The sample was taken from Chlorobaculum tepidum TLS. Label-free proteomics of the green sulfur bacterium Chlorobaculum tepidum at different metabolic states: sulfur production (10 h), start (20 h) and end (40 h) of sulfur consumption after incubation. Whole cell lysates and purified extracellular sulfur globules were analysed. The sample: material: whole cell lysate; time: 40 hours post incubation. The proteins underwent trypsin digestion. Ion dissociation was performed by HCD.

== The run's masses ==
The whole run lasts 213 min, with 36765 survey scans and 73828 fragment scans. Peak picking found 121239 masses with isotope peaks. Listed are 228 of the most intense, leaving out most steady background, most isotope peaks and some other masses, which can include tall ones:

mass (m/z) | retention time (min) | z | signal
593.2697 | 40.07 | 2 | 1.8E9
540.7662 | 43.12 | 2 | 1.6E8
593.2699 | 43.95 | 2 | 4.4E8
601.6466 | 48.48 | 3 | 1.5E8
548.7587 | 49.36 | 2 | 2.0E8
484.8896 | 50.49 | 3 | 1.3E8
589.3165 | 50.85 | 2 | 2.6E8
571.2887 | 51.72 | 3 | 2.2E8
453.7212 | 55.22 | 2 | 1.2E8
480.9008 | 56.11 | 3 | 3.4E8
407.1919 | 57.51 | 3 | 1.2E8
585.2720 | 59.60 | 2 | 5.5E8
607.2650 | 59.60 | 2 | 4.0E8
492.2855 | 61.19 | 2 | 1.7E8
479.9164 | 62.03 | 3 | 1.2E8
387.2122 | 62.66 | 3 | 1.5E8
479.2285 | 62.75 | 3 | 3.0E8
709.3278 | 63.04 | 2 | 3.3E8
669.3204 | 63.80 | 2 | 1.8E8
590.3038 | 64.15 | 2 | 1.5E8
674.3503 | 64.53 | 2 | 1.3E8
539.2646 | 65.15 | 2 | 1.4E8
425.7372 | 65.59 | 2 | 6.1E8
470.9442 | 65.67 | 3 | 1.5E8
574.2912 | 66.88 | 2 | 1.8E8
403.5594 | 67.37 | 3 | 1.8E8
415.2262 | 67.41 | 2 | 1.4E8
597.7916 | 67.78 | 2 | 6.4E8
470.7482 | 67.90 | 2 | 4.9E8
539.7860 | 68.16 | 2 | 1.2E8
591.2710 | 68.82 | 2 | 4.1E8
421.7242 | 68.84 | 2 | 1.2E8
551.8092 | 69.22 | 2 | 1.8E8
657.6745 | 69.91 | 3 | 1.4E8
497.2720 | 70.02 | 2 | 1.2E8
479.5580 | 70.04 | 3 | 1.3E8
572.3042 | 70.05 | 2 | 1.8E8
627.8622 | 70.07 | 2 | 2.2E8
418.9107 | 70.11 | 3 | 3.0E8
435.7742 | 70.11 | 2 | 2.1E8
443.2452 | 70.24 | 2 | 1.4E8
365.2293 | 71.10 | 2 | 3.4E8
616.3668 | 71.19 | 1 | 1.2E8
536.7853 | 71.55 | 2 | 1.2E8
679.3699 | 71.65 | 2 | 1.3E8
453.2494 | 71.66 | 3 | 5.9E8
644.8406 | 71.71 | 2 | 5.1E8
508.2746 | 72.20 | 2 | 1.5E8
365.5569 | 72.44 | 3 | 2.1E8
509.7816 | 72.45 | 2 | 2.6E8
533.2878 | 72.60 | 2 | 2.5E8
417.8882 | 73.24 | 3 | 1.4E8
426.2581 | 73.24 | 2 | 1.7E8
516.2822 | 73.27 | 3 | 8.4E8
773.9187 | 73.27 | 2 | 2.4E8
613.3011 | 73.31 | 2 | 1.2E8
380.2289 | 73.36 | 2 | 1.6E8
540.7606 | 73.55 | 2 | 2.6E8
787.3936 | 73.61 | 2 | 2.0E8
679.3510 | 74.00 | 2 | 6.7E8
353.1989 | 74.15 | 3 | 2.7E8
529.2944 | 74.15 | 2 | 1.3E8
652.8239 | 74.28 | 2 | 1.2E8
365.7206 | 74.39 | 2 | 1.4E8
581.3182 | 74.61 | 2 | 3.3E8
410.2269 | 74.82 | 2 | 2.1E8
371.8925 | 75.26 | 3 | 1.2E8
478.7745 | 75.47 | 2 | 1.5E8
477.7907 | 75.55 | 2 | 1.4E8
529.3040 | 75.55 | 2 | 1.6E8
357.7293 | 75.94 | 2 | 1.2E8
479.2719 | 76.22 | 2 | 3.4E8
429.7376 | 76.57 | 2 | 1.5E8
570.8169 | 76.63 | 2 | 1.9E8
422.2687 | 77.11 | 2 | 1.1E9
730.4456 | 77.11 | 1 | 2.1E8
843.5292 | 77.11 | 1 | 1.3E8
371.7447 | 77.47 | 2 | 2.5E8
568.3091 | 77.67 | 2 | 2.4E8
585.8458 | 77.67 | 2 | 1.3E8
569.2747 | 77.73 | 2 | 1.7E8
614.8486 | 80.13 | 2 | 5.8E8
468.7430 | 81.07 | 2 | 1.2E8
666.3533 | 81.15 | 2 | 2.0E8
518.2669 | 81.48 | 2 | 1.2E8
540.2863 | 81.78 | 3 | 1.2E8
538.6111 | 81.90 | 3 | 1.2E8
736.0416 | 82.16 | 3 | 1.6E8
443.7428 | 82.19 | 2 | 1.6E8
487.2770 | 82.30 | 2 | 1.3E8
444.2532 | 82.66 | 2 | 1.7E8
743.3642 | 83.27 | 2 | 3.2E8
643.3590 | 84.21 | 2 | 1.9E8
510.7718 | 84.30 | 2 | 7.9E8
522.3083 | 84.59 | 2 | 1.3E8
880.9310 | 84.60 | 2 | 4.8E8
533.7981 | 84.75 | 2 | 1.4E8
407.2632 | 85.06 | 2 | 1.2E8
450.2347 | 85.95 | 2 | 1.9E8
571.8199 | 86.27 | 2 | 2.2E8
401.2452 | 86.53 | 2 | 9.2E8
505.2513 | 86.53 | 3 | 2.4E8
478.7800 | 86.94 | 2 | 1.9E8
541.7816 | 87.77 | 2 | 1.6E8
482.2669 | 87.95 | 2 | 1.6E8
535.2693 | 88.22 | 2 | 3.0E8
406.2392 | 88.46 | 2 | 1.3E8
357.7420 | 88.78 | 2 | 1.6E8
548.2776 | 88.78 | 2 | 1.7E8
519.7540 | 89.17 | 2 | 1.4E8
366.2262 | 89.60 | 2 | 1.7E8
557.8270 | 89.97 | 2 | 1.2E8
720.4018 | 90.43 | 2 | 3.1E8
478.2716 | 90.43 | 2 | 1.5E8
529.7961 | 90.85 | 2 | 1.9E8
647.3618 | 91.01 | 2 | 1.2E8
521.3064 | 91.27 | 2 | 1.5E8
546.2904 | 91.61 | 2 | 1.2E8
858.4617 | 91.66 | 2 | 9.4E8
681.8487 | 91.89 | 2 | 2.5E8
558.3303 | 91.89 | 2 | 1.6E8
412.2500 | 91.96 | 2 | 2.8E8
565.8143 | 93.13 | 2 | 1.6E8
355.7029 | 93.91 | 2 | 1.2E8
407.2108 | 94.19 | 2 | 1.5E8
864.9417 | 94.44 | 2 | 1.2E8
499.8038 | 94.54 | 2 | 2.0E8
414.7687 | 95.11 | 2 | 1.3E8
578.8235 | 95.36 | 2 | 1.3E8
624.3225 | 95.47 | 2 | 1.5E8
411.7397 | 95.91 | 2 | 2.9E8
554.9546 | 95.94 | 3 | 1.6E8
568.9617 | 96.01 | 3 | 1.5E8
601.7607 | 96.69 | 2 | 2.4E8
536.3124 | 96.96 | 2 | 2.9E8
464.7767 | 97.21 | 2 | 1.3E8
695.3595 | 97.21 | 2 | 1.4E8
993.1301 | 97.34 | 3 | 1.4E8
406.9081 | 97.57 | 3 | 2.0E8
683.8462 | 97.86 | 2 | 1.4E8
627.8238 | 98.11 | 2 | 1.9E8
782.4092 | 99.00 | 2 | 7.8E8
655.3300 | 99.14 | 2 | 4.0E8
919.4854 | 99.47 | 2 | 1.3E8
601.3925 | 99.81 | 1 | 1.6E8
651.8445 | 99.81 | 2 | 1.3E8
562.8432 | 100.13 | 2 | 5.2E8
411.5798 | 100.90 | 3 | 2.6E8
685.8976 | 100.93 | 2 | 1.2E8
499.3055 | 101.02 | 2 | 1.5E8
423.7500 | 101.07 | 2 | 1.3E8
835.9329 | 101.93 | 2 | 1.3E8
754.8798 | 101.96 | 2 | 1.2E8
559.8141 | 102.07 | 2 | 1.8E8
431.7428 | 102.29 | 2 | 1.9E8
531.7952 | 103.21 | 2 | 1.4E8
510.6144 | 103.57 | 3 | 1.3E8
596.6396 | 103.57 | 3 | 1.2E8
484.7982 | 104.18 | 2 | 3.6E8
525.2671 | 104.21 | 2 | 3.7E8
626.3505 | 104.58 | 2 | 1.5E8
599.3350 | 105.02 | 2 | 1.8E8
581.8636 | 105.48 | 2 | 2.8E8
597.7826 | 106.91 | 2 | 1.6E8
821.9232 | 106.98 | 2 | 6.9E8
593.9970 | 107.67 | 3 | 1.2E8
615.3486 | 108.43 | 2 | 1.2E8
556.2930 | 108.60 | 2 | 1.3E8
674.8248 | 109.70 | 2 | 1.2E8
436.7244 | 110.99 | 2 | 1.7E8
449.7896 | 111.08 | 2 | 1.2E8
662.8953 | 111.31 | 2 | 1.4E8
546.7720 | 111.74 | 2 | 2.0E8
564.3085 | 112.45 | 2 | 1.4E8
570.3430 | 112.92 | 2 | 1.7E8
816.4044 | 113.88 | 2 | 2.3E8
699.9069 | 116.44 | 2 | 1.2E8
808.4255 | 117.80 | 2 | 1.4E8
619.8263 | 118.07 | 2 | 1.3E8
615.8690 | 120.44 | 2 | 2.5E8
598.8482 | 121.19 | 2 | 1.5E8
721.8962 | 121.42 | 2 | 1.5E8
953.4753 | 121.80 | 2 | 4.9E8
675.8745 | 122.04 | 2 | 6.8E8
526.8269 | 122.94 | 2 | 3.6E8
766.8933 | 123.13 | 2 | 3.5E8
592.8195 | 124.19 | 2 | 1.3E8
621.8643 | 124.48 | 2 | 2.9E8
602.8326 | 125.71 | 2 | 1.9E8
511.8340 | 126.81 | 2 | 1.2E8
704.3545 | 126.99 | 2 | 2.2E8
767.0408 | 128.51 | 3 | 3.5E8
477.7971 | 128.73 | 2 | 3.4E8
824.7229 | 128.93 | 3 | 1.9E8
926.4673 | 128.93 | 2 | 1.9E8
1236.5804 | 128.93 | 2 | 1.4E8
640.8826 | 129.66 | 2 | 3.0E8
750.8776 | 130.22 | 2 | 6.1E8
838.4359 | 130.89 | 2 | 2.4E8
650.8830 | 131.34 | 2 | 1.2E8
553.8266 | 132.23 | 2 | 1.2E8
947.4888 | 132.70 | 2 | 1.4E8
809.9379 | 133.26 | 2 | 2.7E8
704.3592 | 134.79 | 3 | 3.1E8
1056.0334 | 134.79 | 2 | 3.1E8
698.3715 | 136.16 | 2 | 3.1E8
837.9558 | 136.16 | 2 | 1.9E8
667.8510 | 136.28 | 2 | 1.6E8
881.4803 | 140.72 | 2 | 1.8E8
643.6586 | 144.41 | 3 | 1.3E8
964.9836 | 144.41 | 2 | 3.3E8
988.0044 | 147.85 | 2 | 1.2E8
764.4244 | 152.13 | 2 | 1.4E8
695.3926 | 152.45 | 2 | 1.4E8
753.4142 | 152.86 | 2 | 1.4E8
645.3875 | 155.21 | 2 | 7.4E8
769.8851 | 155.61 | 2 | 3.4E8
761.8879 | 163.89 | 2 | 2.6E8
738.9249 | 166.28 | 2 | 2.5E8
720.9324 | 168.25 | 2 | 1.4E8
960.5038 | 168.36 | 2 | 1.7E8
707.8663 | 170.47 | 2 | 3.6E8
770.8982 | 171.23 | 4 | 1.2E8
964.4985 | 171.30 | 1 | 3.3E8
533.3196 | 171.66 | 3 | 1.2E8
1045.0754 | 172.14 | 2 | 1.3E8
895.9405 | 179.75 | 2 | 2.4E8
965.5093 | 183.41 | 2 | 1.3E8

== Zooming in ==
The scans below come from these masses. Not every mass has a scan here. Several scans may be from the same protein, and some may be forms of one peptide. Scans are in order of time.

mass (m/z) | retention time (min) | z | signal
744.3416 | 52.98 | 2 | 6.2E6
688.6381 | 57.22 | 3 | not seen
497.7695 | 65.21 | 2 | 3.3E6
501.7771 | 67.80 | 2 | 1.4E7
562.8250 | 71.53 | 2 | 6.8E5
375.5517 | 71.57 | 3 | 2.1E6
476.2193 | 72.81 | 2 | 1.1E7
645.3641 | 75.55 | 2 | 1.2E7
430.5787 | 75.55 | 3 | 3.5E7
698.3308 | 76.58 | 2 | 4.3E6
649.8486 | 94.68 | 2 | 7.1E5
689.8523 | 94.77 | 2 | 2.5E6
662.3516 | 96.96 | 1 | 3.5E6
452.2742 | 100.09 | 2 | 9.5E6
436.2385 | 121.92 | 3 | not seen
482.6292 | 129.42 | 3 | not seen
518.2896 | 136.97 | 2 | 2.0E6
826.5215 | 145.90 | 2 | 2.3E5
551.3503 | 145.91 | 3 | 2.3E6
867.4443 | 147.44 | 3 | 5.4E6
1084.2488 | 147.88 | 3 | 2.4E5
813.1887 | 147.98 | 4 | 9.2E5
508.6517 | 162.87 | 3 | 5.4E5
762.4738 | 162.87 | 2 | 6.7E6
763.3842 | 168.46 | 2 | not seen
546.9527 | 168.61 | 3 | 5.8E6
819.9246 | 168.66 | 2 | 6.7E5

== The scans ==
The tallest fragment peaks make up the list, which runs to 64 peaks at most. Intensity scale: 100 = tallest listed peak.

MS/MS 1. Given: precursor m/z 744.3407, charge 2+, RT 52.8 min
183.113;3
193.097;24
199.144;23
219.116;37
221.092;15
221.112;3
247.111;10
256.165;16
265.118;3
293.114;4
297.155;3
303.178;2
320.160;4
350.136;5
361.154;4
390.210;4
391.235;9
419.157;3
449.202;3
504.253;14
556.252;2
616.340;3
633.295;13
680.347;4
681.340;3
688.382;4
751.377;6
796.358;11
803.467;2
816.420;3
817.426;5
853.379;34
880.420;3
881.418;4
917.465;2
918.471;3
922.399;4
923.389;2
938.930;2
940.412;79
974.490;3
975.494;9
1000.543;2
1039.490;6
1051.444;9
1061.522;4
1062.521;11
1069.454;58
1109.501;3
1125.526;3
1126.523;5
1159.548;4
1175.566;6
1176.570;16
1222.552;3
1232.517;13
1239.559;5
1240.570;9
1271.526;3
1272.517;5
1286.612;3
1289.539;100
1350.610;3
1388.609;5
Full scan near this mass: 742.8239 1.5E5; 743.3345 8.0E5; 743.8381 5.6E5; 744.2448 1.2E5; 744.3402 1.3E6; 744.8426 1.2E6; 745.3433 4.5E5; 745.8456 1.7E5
Peptide: VVGYESGYENSQR
Estimated confidence: confident, 99%
Source protein: ABC-type export system, ATP-binding subunit (CT0552, Q8KEY0)
Assignments:
- 303.178: y2
- 390.210: y3
- 504.253: y4
- 633.295: y5
- 796.358: y6
- 853.379: y7
- 940.412: y8
- 1069.454: y9
- 1232.517: y10
- 1289.539: y11
- 1388.609: y12
- 199.144: b2
- 256.165: b3
- 922.399: y8-H2O
- 923.389: y8-NH3
- 1051.444: y9-H2O
- 1271.526: y11-H2O
- 1272.517: y11-NH3
- 193.097: int(GY-CO)
- 221.092: int(GY)
- 265.118: int(YE-CO)
- 293.114: int(YE)
- 320.160: int(VGY)
- 350.136: int(GYE)
- 449.202: int(VGYE)
Looks chimeric with: M[Oxidation]VNSGTEATM[Oxidation]SAVR [z=2] - b2 247.111, b3 361.154, y7 751.377, y8 880.420, y11 1125.526, y12 1239.559

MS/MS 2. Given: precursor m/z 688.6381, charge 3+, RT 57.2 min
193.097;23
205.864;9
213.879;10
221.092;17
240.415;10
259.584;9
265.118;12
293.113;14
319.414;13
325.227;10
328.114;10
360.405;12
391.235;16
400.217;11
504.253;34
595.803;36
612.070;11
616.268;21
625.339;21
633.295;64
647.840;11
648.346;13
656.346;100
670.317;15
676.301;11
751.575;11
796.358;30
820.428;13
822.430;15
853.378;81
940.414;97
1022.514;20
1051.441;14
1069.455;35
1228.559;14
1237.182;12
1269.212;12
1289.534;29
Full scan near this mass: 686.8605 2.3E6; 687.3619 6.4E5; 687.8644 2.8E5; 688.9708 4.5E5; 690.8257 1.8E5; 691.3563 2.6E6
Against scan 1, this peptide measures about 576.23 Da heavier. Shared peaks include that scan's y4, y5, y6, y7, y8, y9 and y11.
Peptide: M[Oxidation]EDGKVVGYESGYENSQR
Estimated confidence: probable, 90%
Source protein: ABC-type export system, ATP-binding subunit (CT0552, Q8KEY0)
Assignments:
- 504.253: y4
- 633.295: y5
- 796.358: y6
- 853.378: y7
- 940.414: y8
- 1069.455: y9
- 1289.534: y11
- 676.301: b6
- 616.268: y5-NH3
- 1051.441: y9-H2O
- 328.114: b3-CH4SO
- 193.097: int(GY-CO)
- 221.092: int(GY)
- 265.118: int(YE-CO)
- 293.113: int(YE)
- 400.217: int(DGKV)

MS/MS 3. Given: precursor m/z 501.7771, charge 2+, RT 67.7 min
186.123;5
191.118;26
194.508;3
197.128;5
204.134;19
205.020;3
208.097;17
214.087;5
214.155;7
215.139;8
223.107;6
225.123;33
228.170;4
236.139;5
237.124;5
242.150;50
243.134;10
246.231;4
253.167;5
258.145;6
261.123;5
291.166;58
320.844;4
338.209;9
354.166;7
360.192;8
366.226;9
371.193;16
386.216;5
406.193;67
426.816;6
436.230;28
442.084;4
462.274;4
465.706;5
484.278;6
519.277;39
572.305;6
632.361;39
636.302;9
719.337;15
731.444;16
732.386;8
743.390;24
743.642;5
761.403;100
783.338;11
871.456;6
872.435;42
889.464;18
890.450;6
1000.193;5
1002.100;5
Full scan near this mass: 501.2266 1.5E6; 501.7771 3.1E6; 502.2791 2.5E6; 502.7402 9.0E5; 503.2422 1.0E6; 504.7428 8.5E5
Peptide: LQELIDSGK
Estimated confidence: confident, 99%
Source protein: Hydrogenase, putative (CT0474, Q8KF58)
Assignments:
- 204.134: y2
- 291.166: y3
- 406.193: y4
- 519.277: y5
- 632.361: y6
- 761.403: y7
- 889.464: y8
- 242.150: b2
- 371.193: b3
- 484.278: b4
- 186.123: y2-H2O
- 743.390: y7-H2O
- 871.456: y8-H2O
- 872.435: y8-NH3
- 436.230: y8-H2O^2
- 225.123: b2-NH3
- 354.166: b3-NH3
- 214.155: a2
- 215.139: int(EL-CO)
- 243.134: int(EL)

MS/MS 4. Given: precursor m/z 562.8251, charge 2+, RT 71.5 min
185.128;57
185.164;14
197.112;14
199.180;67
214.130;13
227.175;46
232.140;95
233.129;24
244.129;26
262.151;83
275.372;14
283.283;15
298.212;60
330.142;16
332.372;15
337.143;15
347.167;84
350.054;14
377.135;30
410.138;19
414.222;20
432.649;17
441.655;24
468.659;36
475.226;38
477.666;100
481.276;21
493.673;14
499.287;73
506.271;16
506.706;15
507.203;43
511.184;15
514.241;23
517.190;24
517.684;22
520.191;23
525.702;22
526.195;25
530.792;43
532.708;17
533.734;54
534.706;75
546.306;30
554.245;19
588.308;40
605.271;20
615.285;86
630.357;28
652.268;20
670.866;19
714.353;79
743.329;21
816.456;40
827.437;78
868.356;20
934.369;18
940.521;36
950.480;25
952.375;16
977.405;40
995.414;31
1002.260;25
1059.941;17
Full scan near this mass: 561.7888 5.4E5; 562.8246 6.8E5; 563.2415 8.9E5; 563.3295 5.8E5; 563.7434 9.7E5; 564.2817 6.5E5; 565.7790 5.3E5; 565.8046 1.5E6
Peptide: AIIIVTHDSR
Estimated confidence: confident, 99%
Source protein: ABC-type export system, ATP-binding subunit (CT0552, Q8KEY0)
Assignments:
- 262.151: y2
- 514.241: y4
- 615.285: y5
- 714.353: y6
- 827.437: y7
- 414.222: y7^2
- 940.521: y8
- 185.128: b2
- 298.212: b3

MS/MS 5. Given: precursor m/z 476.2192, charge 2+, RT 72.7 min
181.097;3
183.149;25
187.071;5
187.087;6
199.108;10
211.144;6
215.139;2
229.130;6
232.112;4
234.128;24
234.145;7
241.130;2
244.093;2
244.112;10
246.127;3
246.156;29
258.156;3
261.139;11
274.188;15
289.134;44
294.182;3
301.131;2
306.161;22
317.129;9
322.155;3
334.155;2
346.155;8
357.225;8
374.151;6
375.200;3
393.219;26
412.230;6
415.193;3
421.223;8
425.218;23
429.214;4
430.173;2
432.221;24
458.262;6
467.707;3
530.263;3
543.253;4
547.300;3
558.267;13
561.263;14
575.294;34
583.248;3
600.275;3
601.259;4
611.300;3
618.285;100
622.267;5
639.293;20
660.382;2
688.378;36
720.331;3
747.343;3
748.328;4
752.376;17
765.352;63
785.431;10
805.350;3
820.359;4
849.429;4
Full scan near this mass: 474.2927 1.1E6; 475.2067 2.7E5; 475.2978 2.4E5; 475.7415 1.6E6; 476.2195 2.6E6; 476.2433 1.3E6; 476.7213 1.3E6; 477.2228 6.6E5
Peptide: WFGEGEAR
Estimated confidence: confident, 99%
Source protein: ABC-type export system, ATP-binding subunit (CT0552, Q8KEY0)
Assignments:
- 246.156: y2
- 375.200: y3
- 432.221: y4
- 561.263: y5
- 618.285: y6
- 765.352: y7
- 334.155: b2
- 229.130: y2-NH3
- 415.193: y4-NH3
- 543.253: y5-H2O
- 600.275: y6-H2O
- 601.259: y6-NH3
- 301.131: y6-NH3^2
- 747.343: y7-H2O
- 748.328: y7-NH3
- 306.161: a2
- 467.707: parent-NH3^2
- 244.093: int(GEG)

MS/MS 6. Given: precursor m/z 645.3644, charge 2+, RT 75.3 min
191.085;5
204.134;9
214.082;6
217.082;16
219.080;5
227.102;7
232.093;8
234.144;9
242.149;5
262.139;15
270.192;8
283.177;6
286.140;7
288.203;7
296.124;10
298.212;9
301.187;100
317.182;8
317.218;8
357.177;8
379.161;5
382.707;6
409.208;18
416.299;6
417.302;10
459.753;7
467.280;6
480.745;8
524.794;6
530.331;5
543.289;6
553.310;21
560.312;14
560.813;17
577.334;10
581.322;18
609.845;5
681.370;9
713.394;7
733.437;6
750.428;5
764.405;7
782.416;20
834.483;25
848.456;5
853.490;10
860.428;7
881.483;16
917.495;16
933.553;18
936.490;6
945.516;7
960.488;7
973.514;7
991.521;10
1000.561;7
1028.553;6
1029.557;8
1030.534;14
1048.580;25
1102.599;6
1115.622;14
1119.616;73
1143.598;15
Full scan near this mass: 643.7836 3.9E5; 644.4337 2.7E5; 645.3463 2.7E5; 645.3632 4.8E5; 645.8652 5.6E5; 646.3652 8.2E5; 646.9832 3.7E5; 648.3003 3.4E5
Peptide: AVADVTRPYGIK
Estimated confidence: confident, 99%
Source protein: Hydrogenase, putative (CT0474, Q8KF58)
Assignments:
- 317.218: y3
- 577.334: y5
- 733.437: y6
- 834.483: y7
- 933.553: y8
- 467.280: y8^2
- 1048.580: y9
- 524.794: y9^2
- 1119.616: y10
- 560.312: y10^2
- 609.845: y11^2
- 242.149: b3
- 357.177: b4
- 713.394: b7
- 973.514: b9
- 1030.534: b10
- 1102.599: y10-NH3
- 945.516: a9
- 286.140: int(VAD)
- 560.813: y10^2 iso1

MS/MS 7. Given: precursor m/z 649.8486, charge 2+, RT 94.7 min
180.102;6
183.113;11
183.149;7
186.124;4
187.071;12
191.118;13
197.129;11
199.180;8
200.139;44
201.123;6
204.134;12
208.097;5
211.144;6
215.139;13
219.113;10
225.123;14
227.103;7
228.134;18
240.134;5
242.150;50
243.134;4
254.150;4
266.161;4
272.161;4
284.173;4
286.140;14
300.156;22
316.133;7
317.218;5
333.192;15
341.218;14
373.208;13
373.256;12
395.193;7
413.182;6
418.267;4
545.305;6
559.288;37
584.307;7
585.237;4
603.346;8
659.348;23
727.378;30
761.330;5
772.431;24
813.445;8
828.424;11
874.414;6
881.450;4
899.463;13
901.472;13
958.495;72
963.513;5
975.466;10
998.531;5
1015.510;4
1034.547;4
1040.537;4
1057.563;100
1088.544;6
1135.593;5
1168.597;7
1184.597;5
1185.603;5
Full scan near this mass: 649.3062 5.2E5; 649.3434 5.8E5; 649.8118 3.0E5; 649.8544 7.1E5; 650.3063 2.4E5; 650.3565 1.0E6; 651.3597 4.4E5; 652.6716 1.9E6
Peptide: IPLTIADSDPEK
Estimated confidence: probable, 90%
Source protein: Hydrogenase, putative (CT0474, Q8KF58)
Assignments:
- 373.208: y3
- 761.330: y7
- 874.414: y8
- 975.466: y9
- 1088.544: y10
- 1185.603: y11
- 211.144: b2
- 183.149: a2
Looks chimeric with: IQVGEINGDVVR [z=2] - b2 242.150, b3 341.218, y3 373.256, y5 545.305, y6 659.348, y7 772.431, y8 901.472, y9 958.495, y10 1057.563

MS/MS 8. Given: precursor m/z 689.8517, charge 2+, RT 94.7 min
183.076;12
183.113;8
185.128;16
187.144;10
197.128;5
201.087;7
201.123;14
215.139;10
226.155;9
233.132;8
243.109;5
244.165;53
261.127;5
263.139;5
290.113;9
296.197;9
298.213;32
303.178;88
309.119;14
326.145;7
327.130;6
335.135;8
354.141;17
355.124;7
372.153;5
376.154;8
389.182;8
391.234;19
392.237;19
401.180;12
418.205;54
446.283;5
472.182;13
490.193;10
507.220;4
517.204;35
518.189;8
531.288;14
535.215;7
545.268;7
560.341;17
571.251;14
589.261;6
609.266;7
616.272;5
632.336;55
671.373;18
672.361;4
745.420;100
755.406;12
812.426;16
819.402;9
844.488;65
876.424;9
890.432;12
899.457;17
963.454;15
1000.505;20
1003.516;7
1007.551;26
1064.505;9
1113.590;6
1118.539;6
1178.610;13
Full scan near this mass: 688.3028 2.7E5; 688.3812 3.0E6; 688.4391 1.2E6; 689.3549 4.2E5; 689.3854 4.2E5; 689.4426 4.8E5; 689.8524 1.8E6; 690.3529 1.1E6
Peptide: EAGNYVITIN[Deamidated]GAR
Estimated confidence: confident, 99%
Source protein: Hydrogenase, putative (CT0474, Q8KF58)
Assignments:
- 303.178: y3
- 418.205: y4
- 531.288: y5
- 632.336: y6
- 745.420: y7
- 844.488: y8
- 1007.551: y9
- 1178.610: y11
- 201.087: b2
- 372.153: b4
- 535.215: b5
- 401.180: y4-NH3
- 183.076: b2-H2O
- 354.141: b4-H2O
- 355.124: b4-NH3
- 517.204: b5-H2O
- 518.189: b5-NH3
- 616.272: b6-H2O
- 507.220: a5
- 187.144: int(IT-CO)
- 197.128: int(IT-H2O)
- 215.139: int(IT)
- 243.109: int(AGN)
- 263.139: int(YV)
- 335.135: int(GNY)

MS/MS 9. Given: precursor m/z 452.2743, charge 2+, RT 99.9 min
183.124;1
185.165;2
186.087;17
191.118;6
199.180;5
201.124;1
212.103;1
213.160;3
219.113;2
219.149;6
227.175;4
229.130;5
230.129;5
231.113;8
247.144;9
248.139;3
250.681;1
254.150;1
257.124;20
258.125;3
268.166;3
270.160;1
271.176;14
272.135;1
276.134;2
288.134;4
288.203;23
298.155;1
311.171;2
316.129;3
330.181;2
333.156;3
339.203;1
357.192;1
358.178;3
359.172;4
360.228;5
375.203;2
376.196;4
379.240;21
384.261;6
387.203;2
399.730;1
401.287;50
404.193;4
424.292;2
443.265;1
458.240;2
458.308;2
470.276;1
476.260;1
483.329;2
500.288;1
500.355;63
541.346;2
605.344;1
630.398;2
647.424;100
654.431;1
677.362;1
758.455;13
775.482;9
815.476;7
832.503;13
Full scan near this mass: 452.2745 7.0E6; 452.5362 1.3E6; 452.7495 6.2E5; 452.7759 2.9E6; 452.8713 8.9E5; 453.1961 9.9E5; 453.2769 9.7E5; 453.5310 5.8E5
Peptide: AGQFVIIR
Estimated confidence: confident, 99%
Source protein: Hydrogenase, putative (CT0474, Q8KF58)
Assignments:
- 288.203: y2
- 401.287: y3
- 500.355: y4
- 250.681: y4^2
- 647.424: y5
- 775.482: y6
- 832.503: y7
- 257.124: b3
- 404.193: b4
- 271.176: y2-NH3
- 384.261: y3-NH3
- 483.329: y4-NH3
- 630.398: y5-NH3
- 758.455: y6-NH3
- 815.476: y7-NH3
- 229.130: a3
- 376.196: a4
- 443.265: parent-H2O^2
- 185.165: int(VI-CO)
- 186.087: int(GQ)
- 199.180: int(II-CO)
- 213.160: int(VI)
- 219.149: int(FV-CO)
- 227.175: int(II)
- 247.144: int(FV)
- 248.139: int(QF-CO)
- 276.134: int(QF)
- 333.156: int(GQF)
- 360.228: int(FVI)
- 375.203: int(QFV)

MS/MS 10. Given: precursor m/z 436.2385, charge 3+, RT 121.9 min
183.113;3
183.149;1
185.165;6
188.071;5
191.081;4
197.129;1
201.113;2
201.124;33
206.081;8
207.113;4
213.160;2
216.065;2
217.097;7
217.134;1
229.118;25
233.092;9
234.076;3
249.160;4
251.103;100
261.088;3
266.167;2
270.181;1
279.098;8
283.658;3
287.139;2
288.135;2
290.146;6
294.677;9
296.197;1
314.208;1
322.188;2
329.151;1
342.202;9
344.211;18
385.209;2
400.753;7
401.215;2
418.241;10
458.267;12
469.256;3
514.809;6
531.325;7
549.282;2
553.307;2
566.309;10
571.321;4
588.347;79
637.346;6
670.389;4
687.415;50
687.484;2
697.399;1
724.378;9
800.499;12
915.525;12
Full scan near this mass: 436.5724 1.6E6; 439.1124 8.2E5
Peptide: DYLDIVGLKDR
Estimated confidence: confident, 99%
Source protein: ABC-type export system, ATP-binding subunit (CT0552, Q8KEY0)
Assignments:
- 290.146: y2
- 418.241: y3
- 531.325: y4
- 266.167: y4^2
- 588.347: y5
- 294.677: y5^2
- 687.415: y6
- 344.211: y6^2
- 800.499: y7
- 400.753: y7^2
- 915.525: y8
- 458.267: y8^2
- 514.809: y9^2
- 279.098: b2
- 401.215: y3-NH3
- 201.113: y3-NH3^2
- 571.321: y5-NH3
- 670.389: y6-NH3
- 261.088: b2-H2O
- 251.103: a2
- 185.165: int(IV-CO)
- 201.124: int(LD-CO)
- 213.160: int(IV)
- 229.118: int(LD)
- 270.181: int(IVG)
- 342.202: int(LDI)
- 385.209: int(DIVG)

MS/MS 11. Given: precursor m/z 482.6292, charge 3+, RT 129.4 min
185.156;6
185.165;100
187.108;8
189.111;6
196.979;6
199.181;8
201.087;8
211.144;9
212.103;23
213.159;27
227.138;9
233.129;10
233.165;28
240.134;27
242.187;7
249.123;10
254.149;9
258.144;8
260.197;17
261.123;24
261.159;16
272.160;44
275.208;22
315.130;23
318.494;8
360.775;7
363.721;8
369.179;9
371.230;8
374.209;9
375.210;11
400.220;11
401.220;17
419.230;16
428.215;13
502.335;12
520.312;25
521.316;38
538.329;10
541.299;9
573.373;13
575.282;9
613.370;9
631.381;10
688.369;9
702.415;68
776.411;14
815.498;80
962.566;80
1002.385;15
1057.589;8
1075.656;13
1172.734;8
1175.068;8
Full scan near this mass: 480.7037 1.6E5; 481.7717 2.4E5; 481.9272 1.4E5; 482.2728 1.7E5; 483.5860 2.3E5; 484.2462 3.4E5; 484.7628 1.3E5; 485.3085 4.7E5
Peptide: IVSAIFLAENIKK
Estimated confidence: confident, 99%
Source protein: Hydrogenase, putative (CT0474, Q8KF58)
Assignments:
- 275.208: y2
- 502.335: y4
- 702.415: y6
- 962.566: y8
- 1075.656: y9
- 538.329: y9^2
- 213.159: b2
- 371.230: b4
- 631.381: b6
- 815.498: b8
- 613.370: b6-H2O
- 185.165: a2
- 187.108: int(VS)
- 201.087: int(AE)
- 233.165: int(IF-CO)
- 240.134: int(VSA-H2O)
- 242.187: int(IK)
- 254.149: int(SAI-H2O)
- 258.144: int(VSA)
- 261.159: int(IF)
- 272.160: int(SAI)
- 315.130: int(AEN)
- 419.230: int(SAIF)
- 428.215: int(LAEN)

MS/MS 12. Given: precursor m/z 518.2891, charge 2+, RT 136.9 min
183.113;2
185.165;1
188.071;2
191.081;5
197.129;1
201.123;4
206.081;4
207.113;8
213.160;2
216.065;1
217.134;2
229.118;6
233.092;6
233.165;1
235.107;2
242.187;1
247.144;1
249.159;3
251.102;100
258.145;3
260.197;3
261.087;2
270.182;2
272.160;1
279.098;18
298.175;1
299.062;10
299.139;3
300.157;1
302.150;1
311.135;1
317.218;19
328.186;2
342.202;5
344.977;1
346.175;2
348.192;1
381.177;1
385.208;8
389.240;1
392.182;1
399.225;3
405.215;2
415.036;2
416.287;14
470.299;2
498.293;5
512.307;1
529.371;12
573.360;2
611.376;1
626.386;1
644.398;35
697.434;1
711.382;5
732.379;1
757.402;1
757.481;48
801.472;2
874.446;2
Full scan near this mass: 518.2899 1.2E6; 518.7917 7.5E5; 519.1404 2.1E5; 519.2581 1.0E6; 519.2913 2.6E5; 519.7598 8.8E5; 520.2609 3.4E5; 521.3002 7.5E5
Against scan 10, this peptide measures about 271.13 Da lighter. The peaks in common include scan 10's b2. Moved by the same mass: scan 10's y4 to 260.197 (y2 here), y5 to 317.218 (y3 here), y6 to 416.287 (y4 here), y7 to 529.371 (y5 here), y8 to 644.398 (y6 here).
Peptide: DYLDIVGLK
Estimated confidence: confident, 99%
Source protein: ABC-type export system, ATP-binding subunit (CT0552, Q8KEY0)
Assignments:
- 260.197: y2
- 317.218: y3
- 416.287: y4
- 529.371: y5
- 644.398: y6
- 757.481: y7
- 279.098: b2
- 392.182: b3
- 242.187: y2-H2O
- 626.386: y6-H2O
- 261.087: b2-H2O
- 251.102: a2
- 185.165: int(IV-CO)
- 201.123: int(LD-CO)
- 213.160: int(IV)
- 229.118: int(LD)
- 270.182: int(IVG)
- 328.186: int(DIV)
- 342.202: int(LDI)
- 385.208: int(DIVG)

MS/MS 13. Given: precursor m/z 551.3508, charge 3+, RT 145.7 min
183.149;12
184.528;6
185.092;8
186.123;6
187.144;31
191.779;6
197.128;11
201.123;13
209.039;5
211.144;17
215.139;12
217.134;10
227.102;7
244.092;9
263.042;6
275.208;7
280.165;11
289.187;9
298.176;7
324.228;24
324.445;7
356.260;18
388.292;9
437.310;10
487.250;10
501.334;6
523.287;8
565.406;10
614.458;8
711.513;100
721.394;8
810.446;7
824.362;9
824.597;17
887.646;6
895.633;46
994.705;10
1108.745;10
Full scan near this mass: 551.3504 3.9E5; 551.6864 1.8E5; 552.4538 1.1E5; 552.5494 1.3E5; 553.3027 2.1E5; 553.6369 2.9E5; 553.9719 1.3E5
Peptide: LTTVENVAIPLILKK
Estimated confidence: confident, 99%
Source protein: ABC-type export system, ATP-binding subunit (CT0552, Q8KEY0)
Assignments:
- 275.208: y2
- 388.292: y3
- 614.458: y5
- 711.513: y6
- 356.260: y6^2
- 824.597: y7
- 895.633: y8
- 994.705: y9
- 1108.745: y10
- 215.139: b2
- 197.128: b2-H2O
- 298.176: b3-H2O
- 187.144: a2
- 183.149: int(IP-CO)
- 201.123: int(TV)
- 211.144: int(IP)
- 244.092: int(EN)
- 324.228: int(IPL)
- 437.310: int(IPLI)
- 565.406: int(PLILK)

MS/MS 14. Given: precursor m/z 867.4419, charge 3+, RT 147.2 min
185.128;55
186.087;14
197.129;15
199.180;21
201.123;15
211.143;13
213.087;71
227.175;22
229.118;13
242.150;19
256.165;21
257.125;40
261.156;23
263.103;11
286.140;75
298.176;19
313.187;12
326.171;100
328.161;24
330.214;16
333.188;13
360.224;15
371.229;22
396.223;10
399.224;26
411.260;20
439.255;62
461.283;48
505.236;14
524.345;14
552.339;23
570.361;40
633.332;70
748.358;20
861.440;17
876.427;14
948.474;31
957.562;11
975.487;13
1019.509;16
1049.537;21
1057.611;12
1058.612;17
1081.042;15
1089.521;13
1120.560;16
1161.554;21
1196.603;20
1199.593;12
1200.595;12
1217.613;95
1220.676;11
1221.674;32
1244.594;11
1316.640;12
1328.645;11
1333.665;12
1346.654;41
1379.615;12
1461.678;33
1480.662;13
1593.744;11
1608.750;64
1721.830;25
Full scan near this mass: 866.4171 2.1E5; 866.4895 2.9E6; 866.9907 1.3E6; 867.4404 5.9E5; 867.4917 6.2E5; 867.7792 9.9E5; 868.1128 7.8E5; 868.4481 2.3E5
Peptide: AIAGQPDILIFDEPTASLDGDTGRK
Estimated confidence: confident, 99%
Source protein: ABC-type export system, ATP-binding subunit (CT0552, Q8KEY0)
Assignments:
- 461.283: y4
- 633.332: y6
- 748.358: y7
- 861.440: y8
- 948.474: y9
- 1019.509: y10
- 1120.560: y11
- 1217.613: y12
- 1346.654: y13
- 1461.678: y14
- 1608.750: y15
- 1721.830: y16
- 185.128: b2
- 256.165: b3
- 313.187: b4
- 1199.593: y12-H2O
- 1200.595: y12-NH3
- 1328.645: y13-H2O
- 242.150: int(IAG)
- 257.125: int(AGQ)
- 326.171: int(PDI)
- 439.255: int(PDIL)
- 552.339: int(PDILI)
Looks chimeric with: IGDLIYTSGQLPLVGGK [z=2] - y3 261.156, b3 286.140, y4 360.224, b4 399.224, y6 570.361

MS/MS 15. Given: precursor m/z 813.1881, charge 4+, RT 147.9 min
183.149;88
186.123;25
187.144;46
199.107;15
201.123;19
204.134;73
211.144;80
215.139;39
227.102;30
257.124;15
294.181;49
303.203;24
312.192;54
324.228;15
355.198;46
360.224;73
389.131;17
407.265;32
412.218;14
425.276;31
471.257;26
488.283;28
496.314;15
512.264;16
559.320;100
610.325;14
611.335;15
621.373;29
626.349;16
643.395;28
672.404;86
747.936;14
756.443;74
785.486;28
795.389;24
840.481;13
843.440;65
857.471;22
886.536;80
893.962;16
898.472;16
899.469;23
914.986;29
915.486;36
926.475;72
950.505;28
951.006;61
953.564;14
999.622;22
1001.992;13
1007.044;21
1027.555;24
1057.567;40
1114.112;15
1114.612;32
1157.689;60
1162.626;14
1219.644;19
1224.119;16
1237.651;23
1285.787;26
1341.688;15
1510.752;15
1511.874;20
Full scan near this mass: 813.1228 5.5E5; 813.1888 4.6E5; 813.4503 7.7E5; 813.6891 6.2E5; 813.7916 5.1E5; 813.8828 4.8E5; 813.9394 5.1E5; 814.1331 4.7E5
Peptide: IDQNGERIPLTIADSDPEKGTITIIAQGVGK
Estimated confidence: confident, 99%
Source protein: Hydrogenase, putative (CT0474, Q8KF58)
Assignments:
- 204.134: y2
- 303.203: y3
- 360.224: y4
- 488.283: y5
- 559.320: y6
- 672.404: y7
- 785.486: y8
- 886.536: y9
- 999.622: y10
- 1157.689: y12
- 1285.787: y13
- 643.395: y13^2
- 1511.874: y15
- 756.443: y15^2
- 857.471: y17^2
- 914.986: y18^2
- 610.325: y18^3
- 950.505: y19^2
- 1007.044: y20^2
- 1057.567: y21^2
- 1114.112: y22^2
- 926.475: b8
- 512.264: b9^2
- 1237.651: b11
- 186.123: y2-H2O
- 471.257: y5-NH3
- 747.936: y15-NH3^2
- 1219.644: b11-H2O
- 1224.119: b23-H2O^2
- 201.123: a2
- 898.472: a8
- 183.149: int(IP-CO)
- 187.144: int(LT-CO)
- 199.107: int(PE-CO)
- 211.144: int(IP)
- 215.139: int(LT)
- 227.102: int(PE)
- 257.124: int(AQG)
- 294.181: int(PLT-H2O)
- 312.192: int(PLT)
- 324.228: int(IPL)
- 355.198: int(PEK)
- 389.131: int(ADSD)
- 412.218: int(PEKG)
- 425.276: int(IPLT)
- 496.314: int(PLTIA)
- 611.335: int(PLTIAD)
- 626.349: int(PEKGTI)
- 915.486: y18^2 iso1
- 951.006: y19^2 iso1
- 1114.612: y22^2 iso1

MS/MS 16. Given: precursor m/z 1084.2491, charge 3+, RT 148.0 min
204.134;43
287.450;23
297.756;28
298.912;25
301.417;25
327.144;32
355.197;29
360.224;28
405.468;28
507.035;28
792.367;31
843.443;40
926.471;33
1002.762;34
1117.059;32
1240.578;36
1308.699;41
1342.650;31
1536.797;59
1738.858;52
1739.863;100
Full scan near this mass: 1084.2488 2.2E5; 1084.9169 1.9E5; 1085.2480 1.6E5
Peptide: IDQNGERIPLTIADSDPEKGTITIIAQGVGK via the M+1 peak
Estimated confidence: possible, 60%
Source protein: Hydrogenase, putative (CT0474, Q8KF58), if the peptide is right
Assignments:
- 204.134: y2
- 360.224: y4
- 926.471: b8
- 1536.797: b14
- 1738.858: b16
- 1117.059: b21-H2O^2
- 355.197: int(PEK)
- 1739.863: b16 iso1

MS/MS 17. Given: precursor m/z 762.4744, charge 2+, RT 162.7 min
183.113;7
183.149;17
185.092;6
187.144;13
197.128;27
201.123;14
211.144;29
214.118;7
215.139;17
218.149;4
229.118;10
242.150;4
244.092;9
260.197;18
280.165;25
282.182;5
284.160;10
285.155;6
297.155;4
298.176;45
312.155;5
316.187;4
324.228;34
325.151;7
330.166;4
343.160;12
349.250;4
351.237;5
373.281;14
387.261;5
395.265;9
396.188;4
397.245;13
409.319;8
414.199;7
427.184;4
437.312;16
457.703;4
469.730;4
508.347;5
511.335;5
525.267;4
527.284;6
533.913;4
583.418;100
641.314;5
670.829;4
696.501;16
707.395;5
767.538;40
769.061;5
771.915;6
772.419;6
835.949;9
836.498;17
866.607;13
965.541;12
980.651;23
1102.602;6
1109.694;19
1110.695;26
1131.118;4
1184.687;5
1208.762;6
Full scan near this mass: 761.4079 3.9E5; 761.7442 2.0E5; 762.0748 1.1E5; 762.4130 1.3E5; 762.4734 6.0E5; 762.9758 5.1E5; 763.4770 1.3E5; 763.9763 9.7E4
Relative to scan 13, this peptide measures about 128.10 Da lighter. Recurring here: that scan's b2. Shifted by that mass: that scan's y3 to 260.197 (y2 here), y6 to 583.418 (y5 here), y7 to 696.501 (y6 here), y8 to 767.538 (y7 here), y9 to 866.607 (y8 here).
Peptide: LTTVENVAIPLILK
Estimated confidence: confident, 99%
Source protein: ABC-type export system, ATP-binding subunit (CT0552, Q8KEY0)
Assignments:
- 260.197: y2
- 373.281: y3
- 583.418: y5
- 696.501: y6
- 767.538: y7
- 866.607: y8
- 980.651: y9
- 1109.694: y10
- 1208.762: y11
- 215.139: b2
- 316.187: b3
- 197.128: b2-H2O
- 298.176: b3-H2O
- 397.245: b4-H2O
- 641.314: b6-NH3
- 187.144: a2
- 183.113: int(TV-H2O)
- 183.149: int(IP-CO)
- 201.123: int(TV)
- 211.144: int(IP)
- 214.118: int(NV)
- 229.118: int(VE)
- 244.092: int(EN)
- 282.182: int(AIP)
- 285.155: int(NVA)
- 312.155: int(TVE-H2O)
- 324.228: int(IPL)
- 325.151: int(VEN-H2O)
- 330.166: int(TVE)
- 343.160: int(VEN)
- 395.265: int(AIPL)
- 414.199: int(ENVA)
- 437.312: int(IPLI)
- 1110.695: y10 iso1

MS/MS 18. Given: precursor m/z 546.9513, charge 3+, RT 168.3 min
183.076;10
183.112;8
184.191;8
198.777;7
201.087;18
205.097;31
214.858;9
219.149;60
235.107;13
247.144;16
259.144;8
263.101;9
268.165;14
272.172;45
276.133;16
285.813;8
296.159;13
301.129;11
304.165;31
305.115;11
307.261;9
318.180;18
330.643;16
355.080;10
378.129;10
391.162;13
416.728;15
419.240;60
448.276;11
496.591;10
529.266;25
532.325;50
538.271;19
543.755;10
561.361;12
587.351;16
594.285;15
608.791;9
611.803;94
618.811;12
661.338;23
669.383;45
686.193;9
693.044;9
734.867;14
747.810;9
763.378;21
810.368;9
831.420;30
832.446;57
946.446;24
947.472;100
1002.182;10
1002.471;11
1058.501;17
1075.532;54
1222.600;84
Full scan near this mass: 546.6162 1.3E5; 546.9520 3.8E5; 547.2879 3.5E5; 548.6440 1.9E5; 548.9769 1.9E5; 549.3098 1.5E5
Peptide: IGFVFQDYHLFPR
Estimated confidence: confident, 99%
Source protein: ABC-type export system, ATP-binding subunit (CT0552, Q8KEY0)
Assignments:
- 272.172: y2
- 419.240: y3
- 532.325: y4
- 669.383: y5
- 832.446: y6
- 416.728: y6^2
- 947.472: y7
- 1075.532: y8
- 538.271: y8^2
- 1222.600: y9
- 611.803: y9^2
- 661.338: y10^2
- 734.867: y11^2
- 763.378: y12^2
- 318.180: b3
- 1058.501: y8-NH3
- 529.266: y8-H2O^2
- 205.097: int(GF)
- 219.149: int(FV-CO)
- 247.144: int(FV)
- 276.133: int(FQ)
- 301.129: int(YH)
- 304.165: int(GFV)
- 391.162: int(FQD)

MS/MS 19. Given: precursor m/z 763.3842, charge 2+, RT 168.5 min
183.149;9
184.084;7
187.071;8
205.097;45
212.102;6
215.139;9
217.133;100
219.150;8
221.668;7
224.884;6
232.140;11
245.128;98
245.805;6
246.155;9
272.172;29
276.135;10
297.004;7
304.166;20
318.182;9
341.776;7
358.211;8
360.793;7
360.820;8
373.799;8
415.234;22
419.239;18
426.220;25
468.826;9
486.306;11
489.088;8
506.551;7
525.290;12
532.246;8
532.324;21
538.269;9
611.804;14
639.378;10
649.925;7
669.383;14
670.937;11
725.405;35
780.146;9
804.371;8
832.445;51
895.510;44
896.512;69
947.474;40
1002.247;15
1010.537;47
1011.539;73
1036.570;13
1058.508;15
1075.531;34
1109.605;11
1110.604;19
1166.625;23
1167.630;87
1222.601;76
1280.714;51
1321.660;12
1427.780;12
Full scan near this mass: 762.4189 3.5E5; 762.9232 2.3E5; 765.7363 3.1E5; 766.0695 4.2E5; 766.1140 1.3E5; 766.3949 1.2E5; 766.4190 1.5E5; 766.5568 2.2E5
Compared with scan 18, this peptide measures about 113.08 Da lighter. Shared peaks include that scan's y4, y5, y6, y7, y8, y8^2, y9 and y9^2. Shifted by that mass: scan 18's b3 to 205.097 (b2 here).
Peptide: GFVFQDYHLFPR
Estimated confidence: confident, 99%
Source protein: ABC-type export system, ATP-binding subunit (CT0552, Q8KEY0)
Assignments:
- 272.172: y2
- 419.239: y3
- 532.324: y4
- 669.383: y5
- 832.445: y6
- 947.474: y7
- 1075.531: y8
- 538.269: y8^2
- 1222.601: y9
- 611.804: y9^2
- 1321.660: y10
- 205.097: b2
- 304.166: b3
- 1058.508: y8-NH3
- 358.211: int(LFP)

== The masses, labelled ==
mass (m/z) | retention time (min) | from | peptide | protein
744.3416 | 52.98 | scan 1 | VVGYESGYENSQR | ABC-type export system, ATP-binding subunit (Q8KEY0)
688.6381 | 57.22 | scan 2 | M[Oxidation]EDGKVVGYESGYENSQR | ABC-type export system, ATP-binding subunit (Q8KEY0)
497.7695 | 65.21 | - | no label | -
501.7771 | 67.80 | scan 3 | LQELIDSGK | Hydrogenase, putative (Q8KF58)
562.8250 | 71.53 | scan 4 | AIIIVTHDSR | ABC-type export system, ATP-binding subunit (Q8KEY0)
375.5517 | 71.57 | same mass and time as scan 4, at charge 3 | AIIIVTHDSR | ABC-type export system, ATP-binding subunit (Q8KEY0)
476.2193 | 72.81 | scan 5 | WFGEGEAR | ABC-type export system, ATP-binding subunit (Q8KEY0)
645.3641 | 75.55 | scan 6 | AVADVTRPYGIK | Hydrogenase, putative (Q8KF58)
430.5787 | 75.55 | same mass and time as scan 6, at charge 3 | AVADVTRPYGIK | Hydrogenase, putative (Q8KF58)
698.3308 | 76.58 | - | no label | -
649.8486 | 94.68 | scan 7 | IPLTIADSDPEK | Hydrogenase, putative (Q8KF58)
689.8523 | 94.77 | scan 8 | EAGNYVITIN[Deamidated]GAR | Hydrogenase, putative (Q8KF58)
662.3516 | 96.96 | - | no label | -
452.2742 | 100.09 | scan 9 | AGQFVIIR | Hydrogenase, putative (Q8KF58)
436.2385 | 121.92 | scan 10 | DYLDIVGLKDR | ABC-type export system, ATP-binding subunit (Q8KEY0)
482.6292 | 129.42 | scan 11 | IVSAIFLAENIKK | Hydrogenase, putative (Q8KF58)
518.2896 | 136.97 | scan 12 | DYLDIVGLK | ABC-type export system, ATP-binding subunit (Q8KEY0)
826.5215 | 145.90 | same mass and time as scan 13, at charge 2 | LTTVENVAIPLILKK | ABC-type export system, ATP-binding subunit (Q8KEY0)
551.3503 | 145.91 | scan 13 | LTTVENVAIPLILKK | ABC-type export system, ATP-binding subunit (Q8KEY0)
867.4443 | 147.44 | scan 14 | AIAGQPDILIFDEPTASLDGDTGRK | ABC-type export system, ATP-binding subunit (Q8KEY0)
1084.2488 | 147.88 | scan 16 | IDQNGERIPLTIADSDPEKGTITIIAQGVGK via the M+1 peak (uncertain) | Hydrogenase, putative (Q8KF58), if the peptide is right
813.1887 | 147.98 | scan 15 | IDQNGERIPLTIADSDPEKGTITIIAQGVGK | Hydrogenase, putative (Q8KF58)
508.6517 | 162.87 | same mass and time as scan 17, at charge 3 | LTTVENVAIPLILK | ABC-type export system, ATP-binding subunit (Q8KEY0)
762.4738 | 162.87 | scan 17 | LTTVENVAIPLILK | ABC-type export system, ATP-binding subunit (Q8KEY0)
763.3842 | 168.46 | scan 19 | GFVFQDYHLFPR | ABC-type export system, ATP-binding subunit (Q8KEY0)
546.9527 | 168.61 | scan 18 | IGFVFQDYHLFPR | ABC-type export system, ATP-binding subunit (Q8KEY0)
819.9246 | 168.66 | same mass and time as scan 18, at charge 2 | IGFVFQDYHLFPR | ABC-type export system, ATP-binding subunit (Q8KEY0)

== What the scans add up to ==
- Scans 1, 2, 4, 5, 10, 12, 13, 14, 17, 18 and 19: 11 peptides of ABC-type export system, ATP-binding subunit (CT0552, Q8KEY0). These scans cover residues 15-22, 90-117, 129-139, 160-184, 199-208 and 219-236 of its 239 residues.
- Scans 3, 6, 7, 8, 9, 11 and 15: 7 peptides of Hydrogenase, putative (CT0474, Q8KF58). These scans cover residues 4-16, 30-68, 122-134, 171-179 and 195-206 of its 281 residues. Scan 16 may belong here too.